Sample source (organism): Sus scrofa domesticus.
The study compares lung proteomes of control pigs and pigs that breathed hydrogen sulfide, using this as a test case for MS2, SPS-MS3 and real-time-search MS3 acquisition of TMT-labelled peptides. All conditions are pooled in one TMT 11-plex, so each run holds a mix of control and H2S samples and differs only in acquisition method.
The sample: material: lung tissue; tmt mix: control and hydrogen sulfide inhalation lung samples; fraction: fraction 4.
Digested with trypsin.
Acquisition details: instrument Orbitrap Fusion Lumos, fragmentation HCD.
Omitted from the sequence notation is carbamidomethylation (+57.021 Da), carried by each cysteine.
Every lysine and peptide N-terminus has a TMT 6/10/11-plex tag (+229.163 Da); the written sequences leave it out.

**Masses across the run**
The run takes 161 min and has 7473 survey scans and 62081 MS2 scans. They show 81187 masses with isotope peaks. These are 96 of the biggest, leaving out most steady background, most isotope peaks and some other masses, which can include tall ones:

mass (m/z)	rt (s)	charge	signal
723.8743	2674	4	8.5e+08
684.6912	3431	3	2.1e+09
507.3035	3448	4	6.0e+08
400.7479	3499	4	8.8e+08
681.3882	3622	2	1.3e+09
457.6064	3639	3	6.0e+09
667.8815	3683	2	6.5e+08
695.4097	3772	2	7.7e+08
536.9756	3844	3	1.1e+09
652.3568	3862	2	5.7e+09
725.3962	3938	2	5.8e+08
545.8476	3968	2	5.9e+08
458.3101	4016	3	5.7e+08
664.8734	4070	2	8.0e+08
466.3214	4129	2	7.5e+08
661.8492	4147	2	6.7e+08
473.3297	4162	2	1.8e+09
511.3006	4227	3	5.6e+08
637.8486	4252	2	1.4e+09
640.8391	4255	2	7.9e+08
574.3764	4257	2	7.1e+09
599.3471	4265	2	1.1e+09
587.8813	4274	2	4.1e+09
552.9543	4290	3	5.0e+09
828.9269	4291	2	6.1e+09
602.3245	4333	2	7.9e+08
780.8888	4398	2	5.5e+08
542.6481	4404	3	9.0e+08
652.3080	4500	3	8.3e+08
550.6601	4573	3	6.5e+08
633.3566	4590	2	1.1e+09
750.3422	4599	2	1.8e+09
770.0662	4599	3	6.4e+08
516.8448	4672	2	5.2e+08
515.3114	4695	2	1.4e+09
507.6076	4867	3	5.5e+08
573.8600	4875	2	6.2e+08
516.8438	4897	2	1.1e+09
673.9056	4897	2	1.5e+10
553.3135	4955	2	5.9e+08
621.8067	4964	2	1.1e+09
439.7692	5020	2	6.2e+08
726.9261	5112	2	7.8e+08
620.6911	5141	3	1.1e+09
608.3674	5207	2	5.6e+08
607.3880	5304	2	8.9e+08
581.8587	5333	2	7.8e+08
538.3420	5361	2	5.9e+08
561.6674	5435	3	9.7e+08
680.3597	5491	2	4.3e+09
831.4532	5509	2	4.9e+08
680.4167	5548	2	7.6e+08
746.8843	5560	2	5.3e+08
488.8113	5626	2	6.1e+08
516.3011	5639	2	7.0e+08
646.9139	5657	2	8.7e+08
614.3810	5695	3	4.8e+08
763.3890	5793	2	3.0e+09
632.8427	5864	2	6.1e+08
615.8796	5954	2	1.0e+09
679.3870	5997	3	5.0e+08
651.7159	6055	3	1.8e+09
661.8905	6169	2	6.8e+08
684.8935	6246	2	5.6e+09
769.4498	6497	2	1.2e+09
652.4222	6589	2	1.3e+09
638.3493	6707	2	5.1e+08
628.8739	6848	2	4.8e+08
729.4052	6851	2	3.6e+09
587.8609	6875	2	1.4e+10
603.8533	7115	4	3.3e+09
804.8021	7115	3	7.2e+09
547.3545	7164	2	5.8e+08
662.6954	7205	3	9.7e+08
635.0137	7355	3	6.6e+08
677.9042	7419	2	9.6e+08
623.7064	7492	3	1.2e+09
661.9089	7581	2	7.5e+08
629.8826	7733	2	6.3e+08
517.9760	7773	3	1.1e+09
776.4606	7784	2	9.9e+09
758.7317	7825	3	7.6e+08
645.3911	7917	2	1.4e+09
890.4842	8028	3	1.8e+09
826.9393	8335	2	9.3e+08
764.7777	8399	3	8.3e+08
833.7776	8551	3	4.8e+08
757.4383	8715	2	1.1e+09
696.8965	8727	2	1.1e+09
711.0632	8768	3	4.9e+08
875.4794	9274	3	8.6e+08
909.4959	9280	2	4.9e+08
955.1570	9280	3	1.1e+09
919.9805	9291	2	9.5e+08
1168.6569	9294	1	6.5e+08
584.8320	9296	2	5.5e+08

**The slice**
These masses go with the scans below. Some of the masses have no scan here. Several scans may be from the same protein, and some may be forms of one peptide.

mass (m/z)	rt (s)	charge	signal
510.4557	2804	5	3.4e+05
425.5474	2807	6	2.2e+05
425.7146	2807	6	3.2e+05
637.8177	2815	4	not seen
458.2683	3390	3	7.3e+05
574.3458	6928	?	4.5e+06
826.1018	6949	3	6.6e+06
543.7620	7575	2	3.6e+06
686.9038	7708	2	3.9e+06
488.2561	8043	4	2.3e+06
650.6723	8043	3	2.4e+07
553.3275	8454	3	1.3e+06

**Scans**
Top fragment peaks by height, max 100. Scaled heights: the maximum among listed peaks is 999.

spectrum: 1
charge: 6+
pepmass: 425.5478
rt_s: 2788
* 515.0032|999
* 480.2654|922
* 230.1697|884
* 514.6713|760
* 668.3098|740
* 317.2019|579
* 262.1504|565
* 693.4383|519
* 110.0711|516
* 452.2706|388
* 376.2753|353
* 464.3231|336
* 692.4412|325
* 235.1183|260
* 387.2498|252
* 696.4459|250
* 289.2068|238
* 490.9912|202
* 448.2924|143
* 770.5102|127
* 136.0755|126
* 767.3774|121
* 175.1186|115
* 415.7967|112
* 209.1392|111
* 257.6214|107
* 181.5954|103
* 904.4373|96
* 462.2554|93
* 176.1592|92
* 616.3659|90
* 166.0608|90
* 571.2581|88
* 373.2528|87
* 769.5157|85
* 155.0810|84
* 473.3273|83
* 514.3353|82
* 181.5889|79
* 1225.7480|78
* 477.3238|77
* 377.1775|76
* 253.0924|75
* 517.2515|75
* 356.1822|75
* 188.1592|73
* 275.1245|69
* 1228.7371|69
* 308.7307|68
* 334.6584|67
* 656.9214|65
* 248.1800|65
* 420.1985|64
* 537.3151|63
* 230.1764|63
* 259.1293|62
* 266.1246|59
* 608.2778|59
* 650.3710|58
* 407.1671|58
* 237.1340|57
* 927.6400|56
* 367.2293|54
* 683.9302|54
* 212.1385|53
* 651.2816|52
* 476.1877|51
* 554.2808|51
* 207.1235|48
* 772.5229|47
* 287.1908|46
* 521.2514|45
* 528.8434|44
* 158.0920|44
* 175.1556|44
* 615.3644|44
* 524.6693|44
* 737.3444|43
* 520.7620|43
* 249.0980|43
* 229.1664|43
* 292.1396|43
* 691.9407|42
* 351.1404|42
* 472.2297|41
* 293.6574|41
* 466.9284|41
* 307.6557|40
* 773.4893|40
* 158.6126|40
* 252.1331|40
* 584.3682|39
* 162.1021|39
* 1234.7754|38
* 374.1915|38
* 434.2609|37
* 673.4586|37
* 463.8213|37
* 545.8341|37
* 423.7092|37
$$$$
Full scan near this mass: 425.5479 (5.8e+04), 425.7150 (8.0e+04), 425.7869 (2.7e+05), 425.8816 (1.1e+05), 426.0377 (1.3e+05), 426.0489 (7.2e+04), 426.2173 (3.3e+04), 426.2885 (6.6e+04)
Interpretation: SYLGPPHQGPPM(+15.99)HHVPGHDSR
How sure: confident, 99%
Source protein: Cleavage stimulation factor subunit 2 (CSTF2, A0A4X1W3H3)
Annotation: b2 480.2654, cleaved tag 230.1697, y6 668.3098, b1 317.2019, y2 262.1504, imm. H 110.0711, a2 452.2706, a1 289.2068, imm. Y 136.0755, y7 767.3774, y1 175.1186, y4^2+ 257.6214, y8 904.4373, b2-H2O 462.2554, y5 571.2581, y3 377.1775, PPHQG internal 517.2515, y6^2+ 334.6584, PHQG internal 420.1985, b4 650.3710, PGHD internal 407.1671, y6-NH3 651.2816, y9^2+ 521.2514, y1-NH3 158.0920, PGH internal 292.1396, GPP internal 252.1331, HHV internal 374.1915

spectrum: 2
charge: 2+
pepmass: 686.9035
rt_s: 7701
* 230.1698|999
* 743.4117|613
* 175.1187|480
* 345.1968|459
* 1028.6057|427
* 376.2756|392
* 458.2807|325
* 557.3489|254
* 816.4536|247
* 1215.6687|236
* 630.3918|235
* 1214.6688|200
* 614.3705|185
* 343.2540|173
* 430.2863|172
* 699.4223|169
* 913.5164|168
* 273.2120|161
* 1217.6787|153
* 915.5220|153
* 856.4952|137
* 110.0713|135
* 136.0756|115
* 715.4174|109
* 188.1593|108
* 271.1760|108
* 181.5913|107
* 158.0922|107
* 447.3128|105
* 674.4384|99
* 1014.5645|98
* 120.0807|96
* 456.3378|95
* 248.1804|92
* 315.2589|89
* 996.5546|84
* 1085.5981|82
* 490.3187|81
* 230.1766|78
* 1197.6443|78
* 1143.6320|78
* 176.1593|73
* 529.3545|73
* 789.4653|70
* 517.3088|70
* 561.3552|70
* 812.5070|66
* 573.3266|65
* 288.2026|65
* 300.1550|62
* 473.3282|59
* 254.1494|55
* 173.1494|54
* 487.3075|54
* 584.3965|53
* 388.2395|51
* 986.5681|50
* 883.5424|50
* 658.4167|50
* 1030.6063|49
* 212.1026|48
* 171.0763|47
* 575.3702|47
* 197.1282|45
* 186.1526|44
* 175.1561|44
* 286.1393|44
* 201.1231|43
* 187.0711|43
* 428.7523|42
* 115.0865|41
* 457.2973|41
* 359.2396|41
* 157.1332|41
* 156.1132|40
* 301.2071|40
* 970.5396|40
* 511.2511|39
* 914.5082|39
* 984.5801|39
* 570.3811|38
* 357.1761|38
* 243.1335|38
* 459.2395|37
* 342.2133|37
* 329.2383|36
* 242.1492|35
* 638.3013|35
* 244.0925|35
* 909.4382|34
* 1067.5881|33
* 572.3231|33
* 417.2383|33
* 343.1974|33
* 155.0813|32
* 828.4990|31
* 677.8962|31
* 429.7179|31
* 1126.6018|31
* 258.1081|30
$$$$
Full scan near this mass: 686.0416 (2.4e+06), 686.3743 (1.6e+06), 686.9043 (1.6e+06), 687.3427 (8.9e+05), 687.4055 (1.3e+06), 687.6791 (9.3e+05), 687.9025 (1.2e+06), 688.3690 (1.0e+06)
Interpretation: DLVGELGTAIR
How sure: confident, 99%
Source protein: Alpha-L-fucosidase (A0A8D1NLH7)
Annotation: cleaved tag 230.1698, b5 743.4117, y1 175.1187, b1 345.1968, y10 1028.6057, b2 458.2807, b3 557.3489, y8 816.4536, y6 630.3918, b4 614.3705, a2 430.2863, b7 913.5164, y9 915.5220, b6 856.4952, a5 715.4174, y2-NH3 271.1760, y1-NH3 158.0922, b8 1014.5645, b8-H2O 996.5546, b9 1085.5981, a3 529.3545, y5 517.3088, y2 288.2026, GEL internal 300.1550, a8 986.5681, VGE internal 286.1393, GE internal 187.0711, y3 359.2396, GELG internal 357.1761, EL internal 243.1335, y3-NH3 342.2133, b9-H2O 1067.5881, LGTA internal 343.1974, a6 828.4990, prec-H2O^2+ 677.8962

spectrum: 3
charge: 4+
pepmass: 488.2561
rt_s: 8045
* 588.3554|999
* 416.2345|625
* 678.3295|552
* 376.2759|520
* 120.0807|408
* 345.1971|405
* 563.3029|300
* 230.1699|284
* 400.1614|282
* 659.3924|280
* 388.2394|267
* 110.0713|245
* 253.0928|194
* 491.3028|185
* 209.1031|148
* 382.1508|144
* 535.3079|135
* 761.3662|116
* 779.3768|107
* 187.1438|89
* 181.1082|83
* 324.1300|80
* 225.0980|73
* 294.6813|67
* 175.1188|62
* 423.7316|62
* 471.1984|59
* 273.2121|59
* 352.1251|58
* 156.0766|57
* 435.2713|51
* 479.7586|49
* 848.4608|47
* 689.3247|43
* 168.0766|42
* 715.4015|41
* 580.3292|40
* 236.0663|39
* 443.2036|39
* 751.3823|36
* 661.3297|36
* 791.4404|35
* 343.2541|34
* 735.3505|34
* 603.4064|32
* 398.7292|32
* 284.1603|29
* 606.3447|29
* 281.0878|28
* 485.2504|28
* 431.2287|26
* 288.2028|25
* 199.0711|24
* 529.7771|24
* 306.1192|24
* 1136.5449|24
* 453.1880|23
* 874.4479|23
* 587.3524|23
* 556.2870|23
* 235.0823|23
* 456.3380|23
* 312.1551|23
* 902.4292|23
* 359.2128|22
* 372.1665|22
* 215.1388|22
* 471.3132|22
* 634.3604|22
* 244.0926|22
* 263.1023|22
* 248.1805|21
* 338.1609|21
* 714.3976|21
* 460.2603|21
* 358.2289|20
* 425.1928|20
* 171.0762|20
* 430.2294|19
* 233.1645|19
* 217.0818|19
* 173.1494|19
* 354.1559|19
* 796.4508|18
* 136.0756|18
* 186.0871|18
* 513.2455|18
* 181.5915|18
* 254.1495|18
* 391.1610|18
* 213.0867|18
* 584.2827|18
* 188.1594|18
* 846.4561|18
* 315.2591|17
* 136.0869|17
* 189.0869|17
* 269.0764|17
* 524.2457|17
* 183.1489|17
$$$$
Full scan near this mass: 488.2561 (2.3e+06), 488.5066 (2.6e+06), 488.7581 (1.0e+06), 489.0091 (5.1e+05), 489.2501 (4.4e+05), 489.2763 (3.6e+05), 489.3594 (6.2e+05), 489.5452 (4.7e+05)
Interpretation: DAFDTLFDHAPDK
How sure: confident, 99%
Source protein: Beta-parvin (A0A480MYU1)
Annotation: y3 588.3554, b2 416.2345, b4 678.3295, y1 376.2759, imm. F 120.0807, b1 345.1971, b3 563.3029, cleaved tag 230.1699, FDH internal 400.1614, y4 659.3924, a2 388.2394, imm. H 110.0713, DH internal 253.0928, y2 491.3028, HA internal 209.1031, a3 535.3079, b5-H2O 761.3662, b5 779.3768, TL-CO internal 187.1438, HA-CO internal 181.1082, DHA internal 324.1300, DH-CO internal 225.0980, y3^2+ 294.6813, FDHA internal 471.1984, a5 751.3823, y5^2+ 398.7292, DT-H2O internal 199.0711, y7^2+ 529.7771, b8-H2O 1136.5449, b6-H2O 874.4479, TL internal 215.1388, FD internal 263.1023, DT internal 217.0818, y5 796.4508, LFDH internal 513.2455, PD internal 213.0867, DT-CO internal 189.0869

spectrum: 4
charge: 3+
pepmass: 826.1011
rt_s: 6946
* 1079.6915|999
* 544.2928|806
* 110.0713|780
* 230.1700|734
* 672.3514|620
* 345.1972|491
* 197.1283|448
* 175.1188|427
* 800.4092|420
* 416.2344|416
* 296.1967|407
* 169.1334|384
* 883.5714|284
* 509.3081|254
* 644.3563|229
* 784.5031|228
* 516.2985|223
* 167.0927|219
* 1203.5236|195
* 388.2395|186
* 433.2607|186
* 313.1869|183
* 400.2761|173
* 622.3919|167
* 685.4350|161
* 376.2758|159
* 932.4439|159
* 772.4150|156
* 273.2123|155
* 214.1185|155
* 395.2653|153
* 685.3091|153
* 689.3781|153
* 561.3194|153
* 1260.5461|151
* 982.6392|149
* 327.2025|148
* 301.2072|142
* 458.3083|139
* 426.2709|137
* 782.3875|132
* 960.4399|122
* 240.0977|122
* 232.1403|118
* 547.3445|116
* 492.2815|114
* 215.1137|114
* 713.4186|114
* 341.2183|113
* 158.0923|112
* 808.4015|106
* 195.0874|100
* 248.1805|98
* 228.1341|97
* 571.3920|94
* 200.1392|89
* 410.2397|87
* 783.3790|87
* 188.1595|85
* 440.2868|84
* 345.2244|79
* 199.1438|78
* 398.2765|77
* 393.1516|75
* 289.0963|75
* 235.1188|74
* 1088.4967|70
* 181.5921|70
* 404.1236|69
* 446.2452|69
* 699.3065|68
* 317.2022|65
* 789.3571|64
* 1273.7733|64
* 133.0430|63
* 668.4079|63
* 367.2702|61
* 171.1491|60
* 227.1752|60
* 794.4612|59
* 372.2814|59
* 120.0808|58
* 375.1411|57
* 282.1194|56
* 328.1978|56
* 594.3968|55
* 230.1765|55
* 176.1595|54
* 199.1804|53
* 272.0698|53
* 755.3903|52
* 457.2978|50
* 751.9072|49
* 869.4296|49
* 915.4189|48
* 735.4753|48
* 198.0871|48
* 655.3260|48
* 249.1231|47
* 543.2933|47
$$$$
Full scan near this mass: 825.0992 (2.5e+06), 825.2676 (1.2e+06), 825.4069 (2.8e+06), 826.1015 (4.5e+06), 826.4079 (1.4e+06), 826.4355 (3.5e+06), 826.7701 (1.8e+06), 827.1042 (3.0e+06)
Interpretation: DAQQQCQDGHPVVVNILIGR
How sure: confident, 99%
Source protein: 2-hydroxyacyl-CoA lyase 2 (A0A480JQU4)
Annotation: y10 1079.6915, b3 544.2928, imm. H 110.0713, cleaved tag 230.1700, b4 672.3514, b1 345.1972, PV internal 197.1283, y1 175.1188, b5 800.4092, b2 416.2344, PVV internal 296.1967, PV-CO internal 169.1334, y8 883.5714, PVVVN internal 509.3081, a4 644.3563, y7 784.5031, a3 516.2985, GH-CO internal 167.0927, b8 1203.5236, a2 388.2395, VVN internal 313.1869, PVVVNI internal 622.3919, y6 685.4350, a6 932.4439, a5 772.4150, VN internal 214.1185, PVVV internal 395.2653, b9 1260.5461, y9 982.6392, VNI internal 327.2025, y4 458.3083, VVNI internal 426.2709, b6 960.4399, y2 232.1403, y2-NH3 215.1137, NIL internal 341.2183, y1-NH3 158.0923, GH internal 195.0874, NI internal 228.1341, y5 571.3920, NI-CO internal 200.1392, b5-NH3 783.3790, VNIL internal 440.2868, y3 345.2244, VV internal 199.1438, QC internal 289.0963, HP internal 235.1188, b7 1088.4967, CQD internal 404.1236, b10^2+ 699.3065, a1 317.2022, y12 1273.7733, imm. C(cam) 133.0430, y6-NH3 668.4079, VV-CO internal 171.1491, IL internal 227.1752, y3-NH3 328.1978, IL-CO internal 199.1804, b4-NH3 655.3260

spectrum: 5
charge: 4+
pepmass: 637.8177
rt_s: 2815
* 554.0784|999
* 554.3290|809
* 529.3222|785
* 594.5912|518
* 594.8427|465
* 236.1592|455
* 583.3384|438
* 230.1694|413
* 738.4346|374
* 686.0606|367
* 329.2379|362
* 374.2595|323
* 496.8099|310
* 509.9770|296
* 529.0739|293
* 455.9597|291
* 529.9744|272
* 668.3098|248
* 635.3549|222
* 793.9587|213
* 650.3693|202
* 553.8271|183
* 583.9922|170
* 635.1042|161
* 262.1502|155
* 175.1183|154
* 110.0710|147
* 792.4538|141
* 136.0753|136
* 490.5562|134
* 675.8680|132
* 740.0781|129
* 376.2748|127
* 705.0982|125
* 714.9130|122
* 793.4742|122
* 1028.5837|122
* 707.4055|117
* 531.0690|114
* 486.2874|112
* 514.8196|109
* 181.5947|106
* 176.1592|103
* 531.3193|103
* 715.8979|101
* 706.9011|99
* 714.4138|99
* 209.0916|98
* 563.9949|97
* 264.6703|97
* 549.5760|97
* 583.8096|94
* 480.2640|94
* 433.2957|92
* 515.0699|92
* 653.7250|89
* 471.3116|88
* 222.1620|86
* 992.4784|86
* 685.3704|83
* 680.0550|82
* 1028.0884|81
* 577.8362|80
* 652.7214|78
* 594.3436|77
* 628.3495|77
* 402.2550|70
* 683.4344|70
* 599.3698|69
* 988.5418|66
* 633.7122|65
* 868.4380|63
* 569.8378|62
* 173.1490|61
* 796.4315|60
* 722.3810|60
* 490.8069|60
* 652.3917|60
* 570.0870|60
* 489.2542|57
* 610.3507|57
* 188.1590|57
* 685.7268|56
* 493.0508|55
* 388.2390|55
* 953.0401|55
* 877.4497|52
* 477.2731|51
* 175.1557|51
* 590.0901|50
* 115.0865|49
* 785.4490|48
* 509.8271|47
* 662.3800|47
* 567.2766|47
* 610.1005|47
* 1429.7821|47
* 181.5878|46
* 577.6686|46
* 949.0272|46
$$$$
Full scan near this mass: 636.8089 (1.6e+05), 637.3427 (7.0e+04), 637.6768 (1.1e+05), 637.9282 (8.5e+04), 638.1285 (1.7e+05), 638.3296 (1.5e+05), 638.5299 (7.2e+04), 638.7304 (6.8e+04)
Same neutral mass as scan 1, at another charge and at about the same time. Shared peaks include scan 1's b2, b4, y1, y2 and y6.
Interpretation: SYLGPPHQGPPM(+15.99)HHVPGHDSR
How sure: fairly confident, 90%
Source protein: Cleavage stimulation factor subunit 2 (CSTF2, A0A4X1W3H3)
Annotation: cleaved tag 230.1694, y6 668.3098, b4 650.3693, y2 262.1502, y1 175.1183, imm. H 110.0710, imm. Y 136.0753, b9^2+ 583.8096, b2 480.2640

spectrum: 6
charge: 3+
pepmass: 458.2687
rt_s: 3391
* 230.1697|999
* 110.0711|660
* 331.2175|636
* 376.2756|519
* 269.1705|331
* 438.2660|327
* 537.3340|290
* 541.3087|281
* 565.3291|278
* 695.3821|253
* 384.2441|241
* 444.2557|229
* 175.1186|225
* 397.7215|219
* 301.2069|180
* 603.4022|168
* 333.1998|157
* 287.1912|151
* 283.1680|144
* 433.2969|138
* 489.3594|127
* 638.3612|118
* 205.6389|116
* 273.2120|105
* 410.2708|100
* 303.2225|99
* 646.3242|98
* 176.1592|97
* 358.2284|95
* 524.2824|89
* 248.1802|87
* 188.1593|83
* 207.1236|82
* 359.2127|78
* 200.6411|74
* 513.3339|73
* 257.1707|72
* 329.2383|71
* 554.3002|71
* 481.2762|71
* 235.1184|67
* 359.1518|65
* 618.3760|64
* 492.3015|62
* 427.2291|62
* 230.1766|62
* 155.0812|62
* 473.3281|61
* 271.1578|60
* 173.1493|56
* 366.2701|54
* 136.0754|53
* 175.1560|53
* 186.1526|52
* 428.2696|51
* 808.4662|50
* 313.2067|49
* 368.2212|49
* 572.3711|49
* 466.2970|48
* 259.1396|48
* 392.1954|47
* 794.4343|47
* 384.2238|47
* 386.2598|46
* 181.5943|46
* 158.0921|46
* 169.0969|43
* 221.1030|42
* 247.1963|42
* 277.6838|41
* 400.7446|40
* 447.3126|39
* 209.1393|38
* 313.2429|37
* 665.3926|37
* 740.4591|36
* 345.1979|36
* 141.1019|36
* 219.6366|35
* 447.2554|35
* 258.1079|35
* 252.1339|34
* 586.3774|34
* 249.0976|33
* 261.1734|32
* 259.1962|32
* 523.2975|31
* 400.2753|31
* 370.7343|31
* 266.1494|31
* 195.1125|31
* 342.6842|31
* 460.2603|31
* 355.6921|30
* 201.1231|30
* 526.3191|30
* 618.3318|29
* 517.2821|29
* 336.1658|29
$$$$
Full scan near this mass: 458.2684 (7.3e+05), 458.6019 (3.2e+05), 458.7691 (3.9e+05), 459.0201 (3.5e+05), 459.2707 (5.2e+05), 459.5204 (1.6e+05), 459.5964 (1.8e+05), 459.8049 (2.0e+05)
Interpretation: TPHLGPPPATR
How sure: confident, 99%
Source protein: Mitogen-activated protein kinase kinase kinase kinase (MAP4K1, A0A0B8RTH4)
Annotation: cleaved tag 230.1697, imm. H 110.0711, b1 331.2175, a3 537.3340, y5 541.3087, b3 565.3291, y7 695.3821, y4 444.2557, y1 175.1186, b3^2+ 283.1680, y6 638.3612, a1 303.2225, y5-NH3 524.2824, b5-H2O^2+ 359.2127, y4-NH3 427.2291, y5^2+ 271.1578, b2 428.2696, y8 808.4662, b5^2+ 368.2212, y2-NH3 259.1396, y1-NH3 158.0921, GPP internal 252.1339, y5-H2O 523.2975, a2 400.2753, PPA internal 266.1494
Probable second peptide in the scan: AHVQEVAQHNLK [z=4] - y1 376.2756, b2 438.2660, y2 489.3594, y3 603.4022, b4 665.3926, y4 740.4591, b5 794.4343

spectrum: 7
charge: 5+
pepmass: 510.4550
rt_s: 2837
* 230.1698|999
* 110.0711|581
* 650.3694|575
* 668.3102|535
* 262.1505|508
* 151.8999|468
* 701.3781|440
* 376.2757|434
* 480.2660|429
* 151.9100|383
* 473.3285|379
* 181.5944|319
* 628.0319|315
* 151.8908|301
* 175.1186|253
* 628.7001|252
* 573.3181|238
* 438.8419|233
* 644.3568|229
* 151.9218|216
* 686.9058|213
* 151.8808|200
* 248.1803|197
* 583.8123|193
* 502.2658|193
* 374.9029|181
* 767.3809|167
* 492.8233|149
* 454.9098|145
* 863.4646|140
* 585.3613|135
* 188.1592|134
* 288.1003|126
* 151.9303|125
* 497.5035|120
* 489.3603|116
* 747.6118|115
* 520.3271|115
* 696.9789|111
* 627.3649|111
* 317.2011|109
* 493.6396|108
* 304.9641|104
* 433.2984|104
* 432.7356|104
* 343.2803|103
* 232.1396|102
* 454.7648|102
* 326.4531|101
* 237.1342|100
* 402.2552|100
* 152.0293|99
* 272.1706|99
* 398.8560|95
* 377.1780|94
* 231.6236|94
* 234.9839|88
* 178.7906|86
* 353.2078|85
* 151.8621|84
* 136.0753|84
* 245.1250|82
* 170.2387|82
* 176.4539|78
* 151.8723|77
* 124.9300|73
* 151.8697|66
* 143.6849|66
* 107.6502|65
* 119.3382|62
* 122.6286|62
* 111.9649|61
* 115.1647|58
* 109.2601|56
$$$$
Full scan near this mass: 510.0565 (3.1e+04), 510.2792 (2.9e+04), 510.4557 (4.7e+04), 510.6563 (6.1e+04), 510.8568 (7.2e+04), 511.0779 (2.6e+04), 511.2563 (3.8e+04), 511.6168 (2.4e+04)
The same neutral mass as scan 5, at another charge and at about the same time. The peaks in common include that scan's b2, b4, b9^2+, y1, y2 and y6.
Interpretation: SYLGPPHQGPPM(+15.99)HHVPGHDSR
How sure: fairly confident, 90%
Source protein: Cleavage stimulation factor subunit 2 (CSTF2, A0A4X1W3H3)
Annotation: cleaved tag 230.1698, imm. H 110.0711, b4 650.3694, y6 668.3102, y2 262.1505, b2 480.2660, y1 175.1186, b9^2+ 583.8123, y7 767.3809, b1 317.2011, y3 377.1780, imm. Y 136.0753, y2-NH3 245.1250

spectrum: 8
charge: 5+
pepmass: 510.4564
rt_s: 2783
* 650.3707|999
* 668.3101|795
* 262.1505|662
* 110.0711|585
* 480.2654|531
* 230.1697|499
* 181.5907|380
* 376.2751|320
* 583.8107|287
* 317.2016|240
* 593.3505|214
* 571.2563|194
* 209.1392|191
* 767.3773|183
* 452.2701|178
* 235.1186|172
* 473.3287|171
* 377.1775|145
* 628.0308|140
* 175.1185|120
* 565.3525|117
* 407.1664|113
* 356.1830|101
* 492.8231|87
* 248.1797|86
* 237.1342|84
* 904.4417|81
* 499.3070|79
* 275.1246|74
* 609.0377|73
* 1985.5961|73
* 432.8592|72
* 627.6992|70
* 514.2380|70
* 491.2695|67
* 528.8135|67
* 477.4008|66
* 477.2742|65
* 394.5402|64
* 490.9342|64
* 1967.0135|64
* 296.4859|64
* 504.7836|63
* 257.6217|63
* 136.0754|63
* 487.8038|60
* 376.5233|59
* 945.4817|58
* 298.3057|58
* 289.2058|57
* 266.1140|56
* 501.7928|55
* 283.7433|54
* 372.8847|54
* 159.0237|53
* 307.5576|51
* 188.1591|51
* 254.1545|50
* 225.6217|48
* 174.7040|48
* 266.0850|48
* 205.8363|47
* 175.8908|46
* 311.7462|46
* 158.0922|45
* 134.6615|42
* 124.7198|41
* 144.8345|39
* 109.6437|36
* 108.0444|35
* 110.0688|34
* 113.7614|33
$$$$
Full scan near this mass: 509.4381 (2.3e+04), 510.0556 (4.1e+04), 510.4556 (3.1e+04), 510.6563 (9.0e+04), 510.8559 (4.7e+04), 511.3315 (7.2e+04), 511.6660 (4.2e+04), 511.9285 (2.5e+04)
Same neutral mass as scan 1, in a different charge state and at about the same time. Recurring here: that scan's y1, y2, y3, y4^2+, y5, y6, y7 and y8.
Interpretation: SYLGPPHQGPPM(+15.99)HHVPGHDSR
How sure: confident, 99%
Source protein: Cleavage stimulation factor subunit 2 (CSTF2, A0A4X1W3H3)
Annotation: b4 650.3707, y6 668.3101, y2 262.1505, imm. H 110.0711, b2 480.2654, cleaved tag 230.1697, b9^2+ 583.8107, b1 317.2016, b3 593.3505, y5 571.2563, HV-CO internal 209.1392, y7 767.3773, a2 452.2701, PH internal 235.1186, y3 377.1775, y1 175.1185, a3 565.3525, PGHD internal 407.1664, HV internal 237.1342, y8 904.4417, HH internal 275.1246, y4 514.2380, b7^2+ 491.2695, y4^2+ 257.6217, imm. Y 136.0754, a1 289.2058, y1-NH3 158.0922

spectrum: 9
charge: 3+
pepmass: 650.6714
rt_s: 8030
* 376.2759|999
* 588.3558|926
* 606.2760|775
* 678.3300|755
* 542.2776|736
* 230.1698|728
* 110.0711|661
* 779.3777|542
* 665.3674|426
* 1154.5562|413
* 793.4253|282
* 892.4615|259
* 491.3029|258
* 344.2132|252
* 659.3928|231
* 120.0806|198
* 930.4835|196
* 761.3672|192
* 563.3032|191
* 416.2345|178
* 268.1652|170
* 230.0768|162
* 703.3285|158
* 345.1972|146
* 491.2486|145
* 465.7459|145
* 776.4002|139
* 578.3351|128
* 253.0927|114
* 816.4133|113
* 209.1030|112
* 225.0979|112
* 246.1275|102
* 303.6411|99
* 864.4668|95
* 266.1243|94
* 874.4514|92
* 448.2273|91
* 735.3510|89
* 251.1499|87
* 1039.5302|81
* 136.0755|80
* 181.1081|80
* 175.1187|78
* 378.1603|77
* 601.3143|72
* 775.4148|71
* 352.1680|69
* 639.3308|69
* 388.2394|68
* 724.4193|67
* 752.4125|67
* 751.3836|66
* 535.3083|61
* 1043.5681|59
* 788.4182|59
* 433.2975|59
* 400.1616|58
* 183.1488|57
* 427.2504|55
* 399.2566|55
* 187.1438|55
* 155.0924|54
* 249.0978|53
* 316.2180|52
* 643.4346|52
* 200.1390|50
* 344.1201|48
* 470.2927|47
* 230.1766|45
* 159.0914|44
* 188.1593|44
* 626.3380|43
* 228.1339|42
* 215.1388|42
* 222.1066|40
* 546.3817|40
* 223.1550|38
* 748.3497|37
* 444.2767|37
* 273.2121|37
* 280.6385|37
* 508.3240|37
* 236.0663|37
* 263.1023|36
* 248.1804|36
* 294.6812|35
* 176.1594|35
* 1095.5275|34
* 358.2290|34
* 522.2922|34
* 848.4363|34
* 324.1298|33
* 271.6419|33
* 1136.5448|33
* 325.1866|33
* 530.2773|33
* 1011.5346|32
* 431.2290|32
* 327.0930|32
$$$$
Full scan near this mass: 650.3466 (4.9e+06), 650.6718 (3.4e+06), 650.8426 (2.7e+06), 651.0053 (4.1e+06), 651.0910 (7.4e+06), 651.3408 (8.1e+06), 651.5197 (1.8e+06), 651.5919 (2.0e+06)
The same neutral mass as scan 3, in a different charge state and at about the same time. Recurring here: that scan's b3, b4, b5, y1, y2, y3, y3^2+ and y4.
Interpretation: DAFDTLFDHAPDK
How sure: confident, 99%
Source protein: Beta-parvin (A0A480MYU1)
Annotation: y1 376.2759, y3 588.3558, b4 678.3300, cleaved tag 230.1698, imm. H 110.0711, b5 779.3777, b8 1154.5562, b6 892.4615, y2 491.3029, y4 659.3928, imm. F 120.0806, b5-H2O 761.3672, b3 563.3032, b2 416.2345, b1 345.1972, DH internal 253.0927, HA internal 209.1030, DH-CO internal 225.0979, a6 864.4668, b6-H2O 874.4514, b7 1039.5302, HA-CO internal 181.1081, a2 388.2394, a5 751.3836, a3 535.3083, FDH internal 400.1616, TL-CO internal 187.1438, TL internal 215.1388, FD internal 263.1023, y3^2+ 294.6812, DHA internal 324.1298, b8-H2O 1136.5448, a7 1011.5346

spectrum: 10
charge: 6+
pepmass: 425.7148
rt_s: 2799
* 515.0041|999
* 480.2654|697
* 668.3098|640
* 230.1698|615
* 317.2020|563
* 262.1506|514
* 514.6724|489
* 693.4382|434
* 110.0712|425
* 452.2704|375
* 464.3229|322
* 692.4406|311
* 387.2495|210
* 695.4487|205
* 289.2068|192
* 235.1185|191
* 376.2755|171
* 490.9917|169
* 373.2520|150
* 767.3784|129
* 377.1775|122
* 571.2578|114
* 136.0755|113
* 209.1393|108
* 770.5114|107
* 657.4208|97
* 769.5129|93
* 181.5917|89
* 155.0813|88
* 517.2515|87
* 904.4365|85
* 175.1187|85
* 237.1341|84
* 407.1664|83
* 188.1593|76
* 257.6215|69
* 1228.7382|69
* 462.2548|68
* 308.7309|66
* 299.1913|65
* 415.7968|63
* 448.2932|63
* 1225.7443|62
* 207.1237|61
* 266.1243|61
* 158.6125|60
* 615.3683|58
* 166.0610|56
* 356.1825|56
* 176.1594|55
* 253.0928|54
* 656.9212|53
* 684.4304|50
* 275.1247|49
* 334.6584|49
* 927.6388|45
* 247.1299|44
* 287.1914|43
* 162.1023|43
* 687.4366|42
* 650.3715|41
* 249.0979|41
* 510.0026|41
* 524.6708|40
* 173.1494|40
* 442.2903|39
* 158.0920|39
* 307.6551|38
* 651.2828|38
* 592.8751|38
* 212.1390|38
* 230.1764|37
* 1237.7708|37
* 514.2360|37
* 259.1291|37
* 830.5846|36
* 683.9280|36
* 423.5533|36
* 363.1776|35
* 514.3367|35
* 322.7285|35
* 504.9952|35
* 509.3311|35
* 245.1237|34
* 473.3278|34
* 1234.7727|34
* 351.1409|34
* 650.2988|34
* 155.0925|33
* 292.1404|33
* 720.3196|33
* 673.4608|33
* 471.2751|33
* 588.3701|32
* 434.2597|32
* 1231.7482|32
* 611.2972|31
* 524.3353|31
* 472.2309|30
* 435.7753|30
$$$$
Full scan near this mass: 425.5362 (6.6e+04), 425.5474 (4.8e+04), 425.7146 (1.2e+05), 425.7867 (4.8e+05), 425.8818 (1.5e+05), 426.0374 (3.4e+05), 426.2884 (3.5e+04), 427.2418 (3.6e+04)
Interpretation: SYLGPPHQGPPM(+15.99)HHVPGHDSR picked at isotope +1
How sure: leaning, 75%
Close rivals: SYLGPPHQGP(+15.99)PMHHVPGHDSR picked at isotope +1 (doubtful, 5%); SYLGPPHQGPP(+15.99)MHHVPGHDSR picked at isotope +1 (doubtful, 5%)
The site of the modification is ambiguous.
Source protein: Cleavage stimulation factor subunit 2 (CSTF2, A0A4X1W3H3)
Annotation, taking the likeliest candidate: b2 480.2654, y6 668.3098, cleaved tag 230.1698, b1 317.2020, y2 262.1506, imm. H 110.0712, a2 452.2704, a1 289.2068, y7 767.3784, y3 377.1775, y5 571.2578, imm. Y 136.0755, PPHQG internal 517.2515, y8 904.4365, y1 175.1187, PGHD internal 407.1664, y4^2+ 257.6215, b2-H2O 462.2548, y6^2+ 334.6584, b4 650.3715, y1-NH3 158.0920, y6-NH3 651.2828, y4 514.2360, PHQ internal 363.1776, y2-NH3 245.1237, y6-H2O 650.2988, PGH internal 292.1404

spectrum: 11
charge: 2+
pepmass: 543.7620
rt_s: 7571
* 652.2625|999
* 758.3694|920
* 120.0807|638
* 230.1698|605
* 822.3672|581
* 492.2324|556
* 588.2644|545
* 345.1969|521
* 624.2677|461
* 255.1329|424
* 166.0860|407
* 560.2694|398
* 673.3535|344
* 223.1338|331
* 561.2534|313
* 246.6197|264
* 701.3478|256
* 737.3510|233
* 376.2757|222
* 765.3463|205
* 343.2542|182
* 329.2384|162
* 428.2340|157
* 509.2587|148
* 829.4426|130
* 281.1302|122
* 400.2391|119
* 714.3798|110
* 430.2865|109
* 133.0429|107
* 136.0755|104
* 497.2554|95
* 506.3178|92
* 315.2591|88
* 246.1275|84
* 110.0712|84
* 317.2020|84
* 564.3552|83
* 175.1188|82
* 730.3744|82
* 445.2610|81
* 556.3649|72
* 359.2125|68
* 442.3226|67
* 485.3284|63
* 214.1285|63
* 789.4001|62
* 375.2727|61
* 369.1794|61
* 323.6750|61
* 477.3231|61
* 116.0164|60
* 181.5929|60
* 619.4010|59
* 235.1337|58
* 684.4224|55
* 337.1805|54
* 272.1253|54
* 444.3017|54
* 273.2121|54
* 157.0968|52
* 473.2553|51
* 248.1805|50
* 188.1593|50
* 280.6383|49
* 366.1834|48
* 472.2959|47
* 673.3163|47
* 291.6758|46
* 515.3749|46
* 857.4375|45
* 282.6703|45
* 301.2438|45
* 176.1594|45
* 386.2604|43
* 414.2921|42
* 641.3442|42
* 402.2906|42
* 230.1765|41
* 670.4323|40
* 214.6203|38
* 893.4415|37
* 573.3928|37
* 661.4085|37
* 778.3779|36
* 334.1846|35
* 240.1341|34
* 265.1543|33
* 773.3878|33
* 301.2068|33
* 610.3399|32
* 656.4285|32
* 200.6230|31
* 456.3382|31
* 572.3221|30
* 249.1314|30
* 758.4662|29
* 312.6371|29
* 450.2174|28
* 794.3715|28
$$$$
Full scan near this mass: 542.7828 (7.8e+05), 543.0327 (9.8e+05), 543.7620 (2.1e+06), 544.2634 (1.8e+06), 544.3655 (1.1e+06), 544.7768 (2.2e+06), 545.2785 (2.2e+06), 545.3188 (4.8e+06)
Interpretation: DM(+15.99)CIGVF
How sure: confident, 99%
Source protein: Azurocidin (AZU1, P80015)
Annotation: b3 652.2625, b5-CH4SO 758.3694, imm. F 120.0807, cleaved tag 230.1698, b5 822.3672, b2 492.2324, b3-CH4SO 588.2644, b1 345.1969, a3 624.2677, y1 166.0860, b4-CH4SO 701.3478, a4 737.3510, b4 765.3463, b2-CH4SO 428.2340, imm. C(cam) 133.0429, a1 317.2020, b6-CH4SO 857.4375, y2 265.1543, a5 794.3715

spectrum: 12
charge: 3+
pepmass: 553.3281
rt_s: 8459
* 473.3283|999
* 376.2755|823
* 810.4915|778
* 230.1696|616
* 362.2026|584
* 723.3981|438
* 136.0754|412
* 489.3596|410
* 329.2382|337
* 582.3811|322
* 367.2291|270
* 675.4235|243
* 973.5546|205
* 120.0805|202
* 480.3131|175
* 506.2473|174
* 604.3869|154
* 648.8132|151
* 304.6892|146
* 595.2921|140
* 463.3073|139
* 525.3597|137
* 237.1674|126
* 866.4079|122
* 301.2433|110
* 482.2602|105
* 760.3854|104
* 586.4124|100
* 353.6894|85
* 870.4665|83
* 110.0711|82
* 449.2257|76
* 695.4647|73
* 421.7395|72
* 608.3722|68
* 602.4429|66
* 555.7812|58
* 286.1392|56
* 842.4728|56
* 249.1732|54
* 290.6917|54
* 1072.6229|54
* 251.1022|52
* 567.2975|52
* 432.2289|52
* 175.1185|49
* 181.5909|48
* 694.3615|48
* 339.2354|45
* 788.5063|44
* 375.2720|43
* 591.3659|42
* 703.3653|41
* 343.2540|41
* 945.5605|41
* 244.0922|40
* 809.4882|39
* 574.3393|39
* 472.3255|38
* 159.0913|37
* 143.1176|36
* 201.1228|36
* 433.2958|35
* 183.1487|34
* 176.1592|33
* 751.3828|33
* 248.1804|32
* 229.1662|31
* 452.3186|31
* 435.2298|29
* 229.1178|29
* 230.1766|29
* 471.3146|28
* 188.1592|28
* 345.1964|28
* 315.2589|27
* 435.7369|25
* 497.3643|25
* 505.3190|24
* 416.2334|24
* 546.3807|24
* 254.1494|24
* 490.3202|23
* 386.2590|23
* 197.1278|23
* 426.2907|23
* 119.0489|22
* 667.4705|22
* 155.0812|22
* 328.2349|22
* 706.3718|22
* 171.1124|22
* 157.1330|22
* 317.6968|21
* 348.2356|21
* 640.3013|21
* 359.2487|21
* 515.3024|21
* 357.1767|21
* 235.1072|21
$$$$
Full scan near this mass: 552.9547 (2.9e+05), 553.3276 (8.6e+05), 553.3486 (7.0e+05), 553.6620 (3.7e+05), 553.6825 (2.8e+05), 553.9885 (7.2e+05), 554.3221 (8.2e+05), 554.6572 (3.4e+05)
Interpretation: HLQDFLADLK
How sure: confident, 99%
Source protein: Dynamin-binding protein (A0A8D0SD88)
Annotation: y1 376.2755, cleaved tag 230.1696, b4^2+ 362.2026, b4 723.3981, y2 489.3596, b1 367.2291, y4 675.4235, imm. F 120.0805, b2 480.3131, y3 604.3869, b3^2+ 304.6892, b4-NH3^2+ 353.6894, b5 870.4665, imm. H 110.0711, b3 608.3722, a5 842.4728, a1 339.2354, y5 788.5063, a2 452.3186, b5^2+ 435.7369, b4-NH3 706.3718, y1-NH3 359.2487, LQD internal 357.1767

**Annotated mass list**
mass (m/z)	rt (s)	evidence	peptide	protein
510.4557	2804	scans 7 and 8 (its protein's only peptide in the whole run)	SYLGPPHQGPPM(+15.99)HHVPGHDSR	CSTF2 (rests on one peptide)
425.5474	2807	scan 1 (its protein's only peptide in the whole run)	SYLGPPHQGPPM(+15.99)HHVPGHDSR	CSTF2 (rests on one peptide)
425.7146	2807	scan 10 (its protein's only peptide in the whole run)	SYLGPPHQGPPM(+15.99)HHVPGHDSR picked at isotope +1 (site uncertain)	CSTF2 (rests on one peptide)
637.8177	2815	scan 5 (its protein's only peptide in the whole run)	SYLGPPHQGPPM(+15.99)HHVPGHDSR	CSTF2 (rests on one peptide)
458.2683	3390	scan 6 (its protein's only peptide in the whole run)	TPHLGPPPATR	MAP4K1 (rests on one peptide)
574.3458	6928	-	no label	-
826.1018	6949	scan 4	DAQQQCQDGHPVVVNILIGR	2-hydroxyacyl-CoA lyase 2 (A0A480JQU4)
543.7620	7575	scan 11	DM(+15.99)CIGVF	AZU1
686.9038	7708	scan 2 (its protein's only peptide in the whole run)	DLVGELGTAIR	Alpha-L-fucosidase (A0A8D1NLH7) (rests on one peptide)
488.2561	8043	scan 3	DAFDTLFDHAPDK	Beta-parvin (A0A480MYU1)
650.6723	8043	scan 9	DAFDTLFDHAPDK	Beta-parvin (A0A480MYU1)
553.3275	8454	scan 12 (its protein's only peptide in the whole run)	HLQDFLADLK	Dynamin-binding protein (A0A8D0SD88) (rests on one peptide)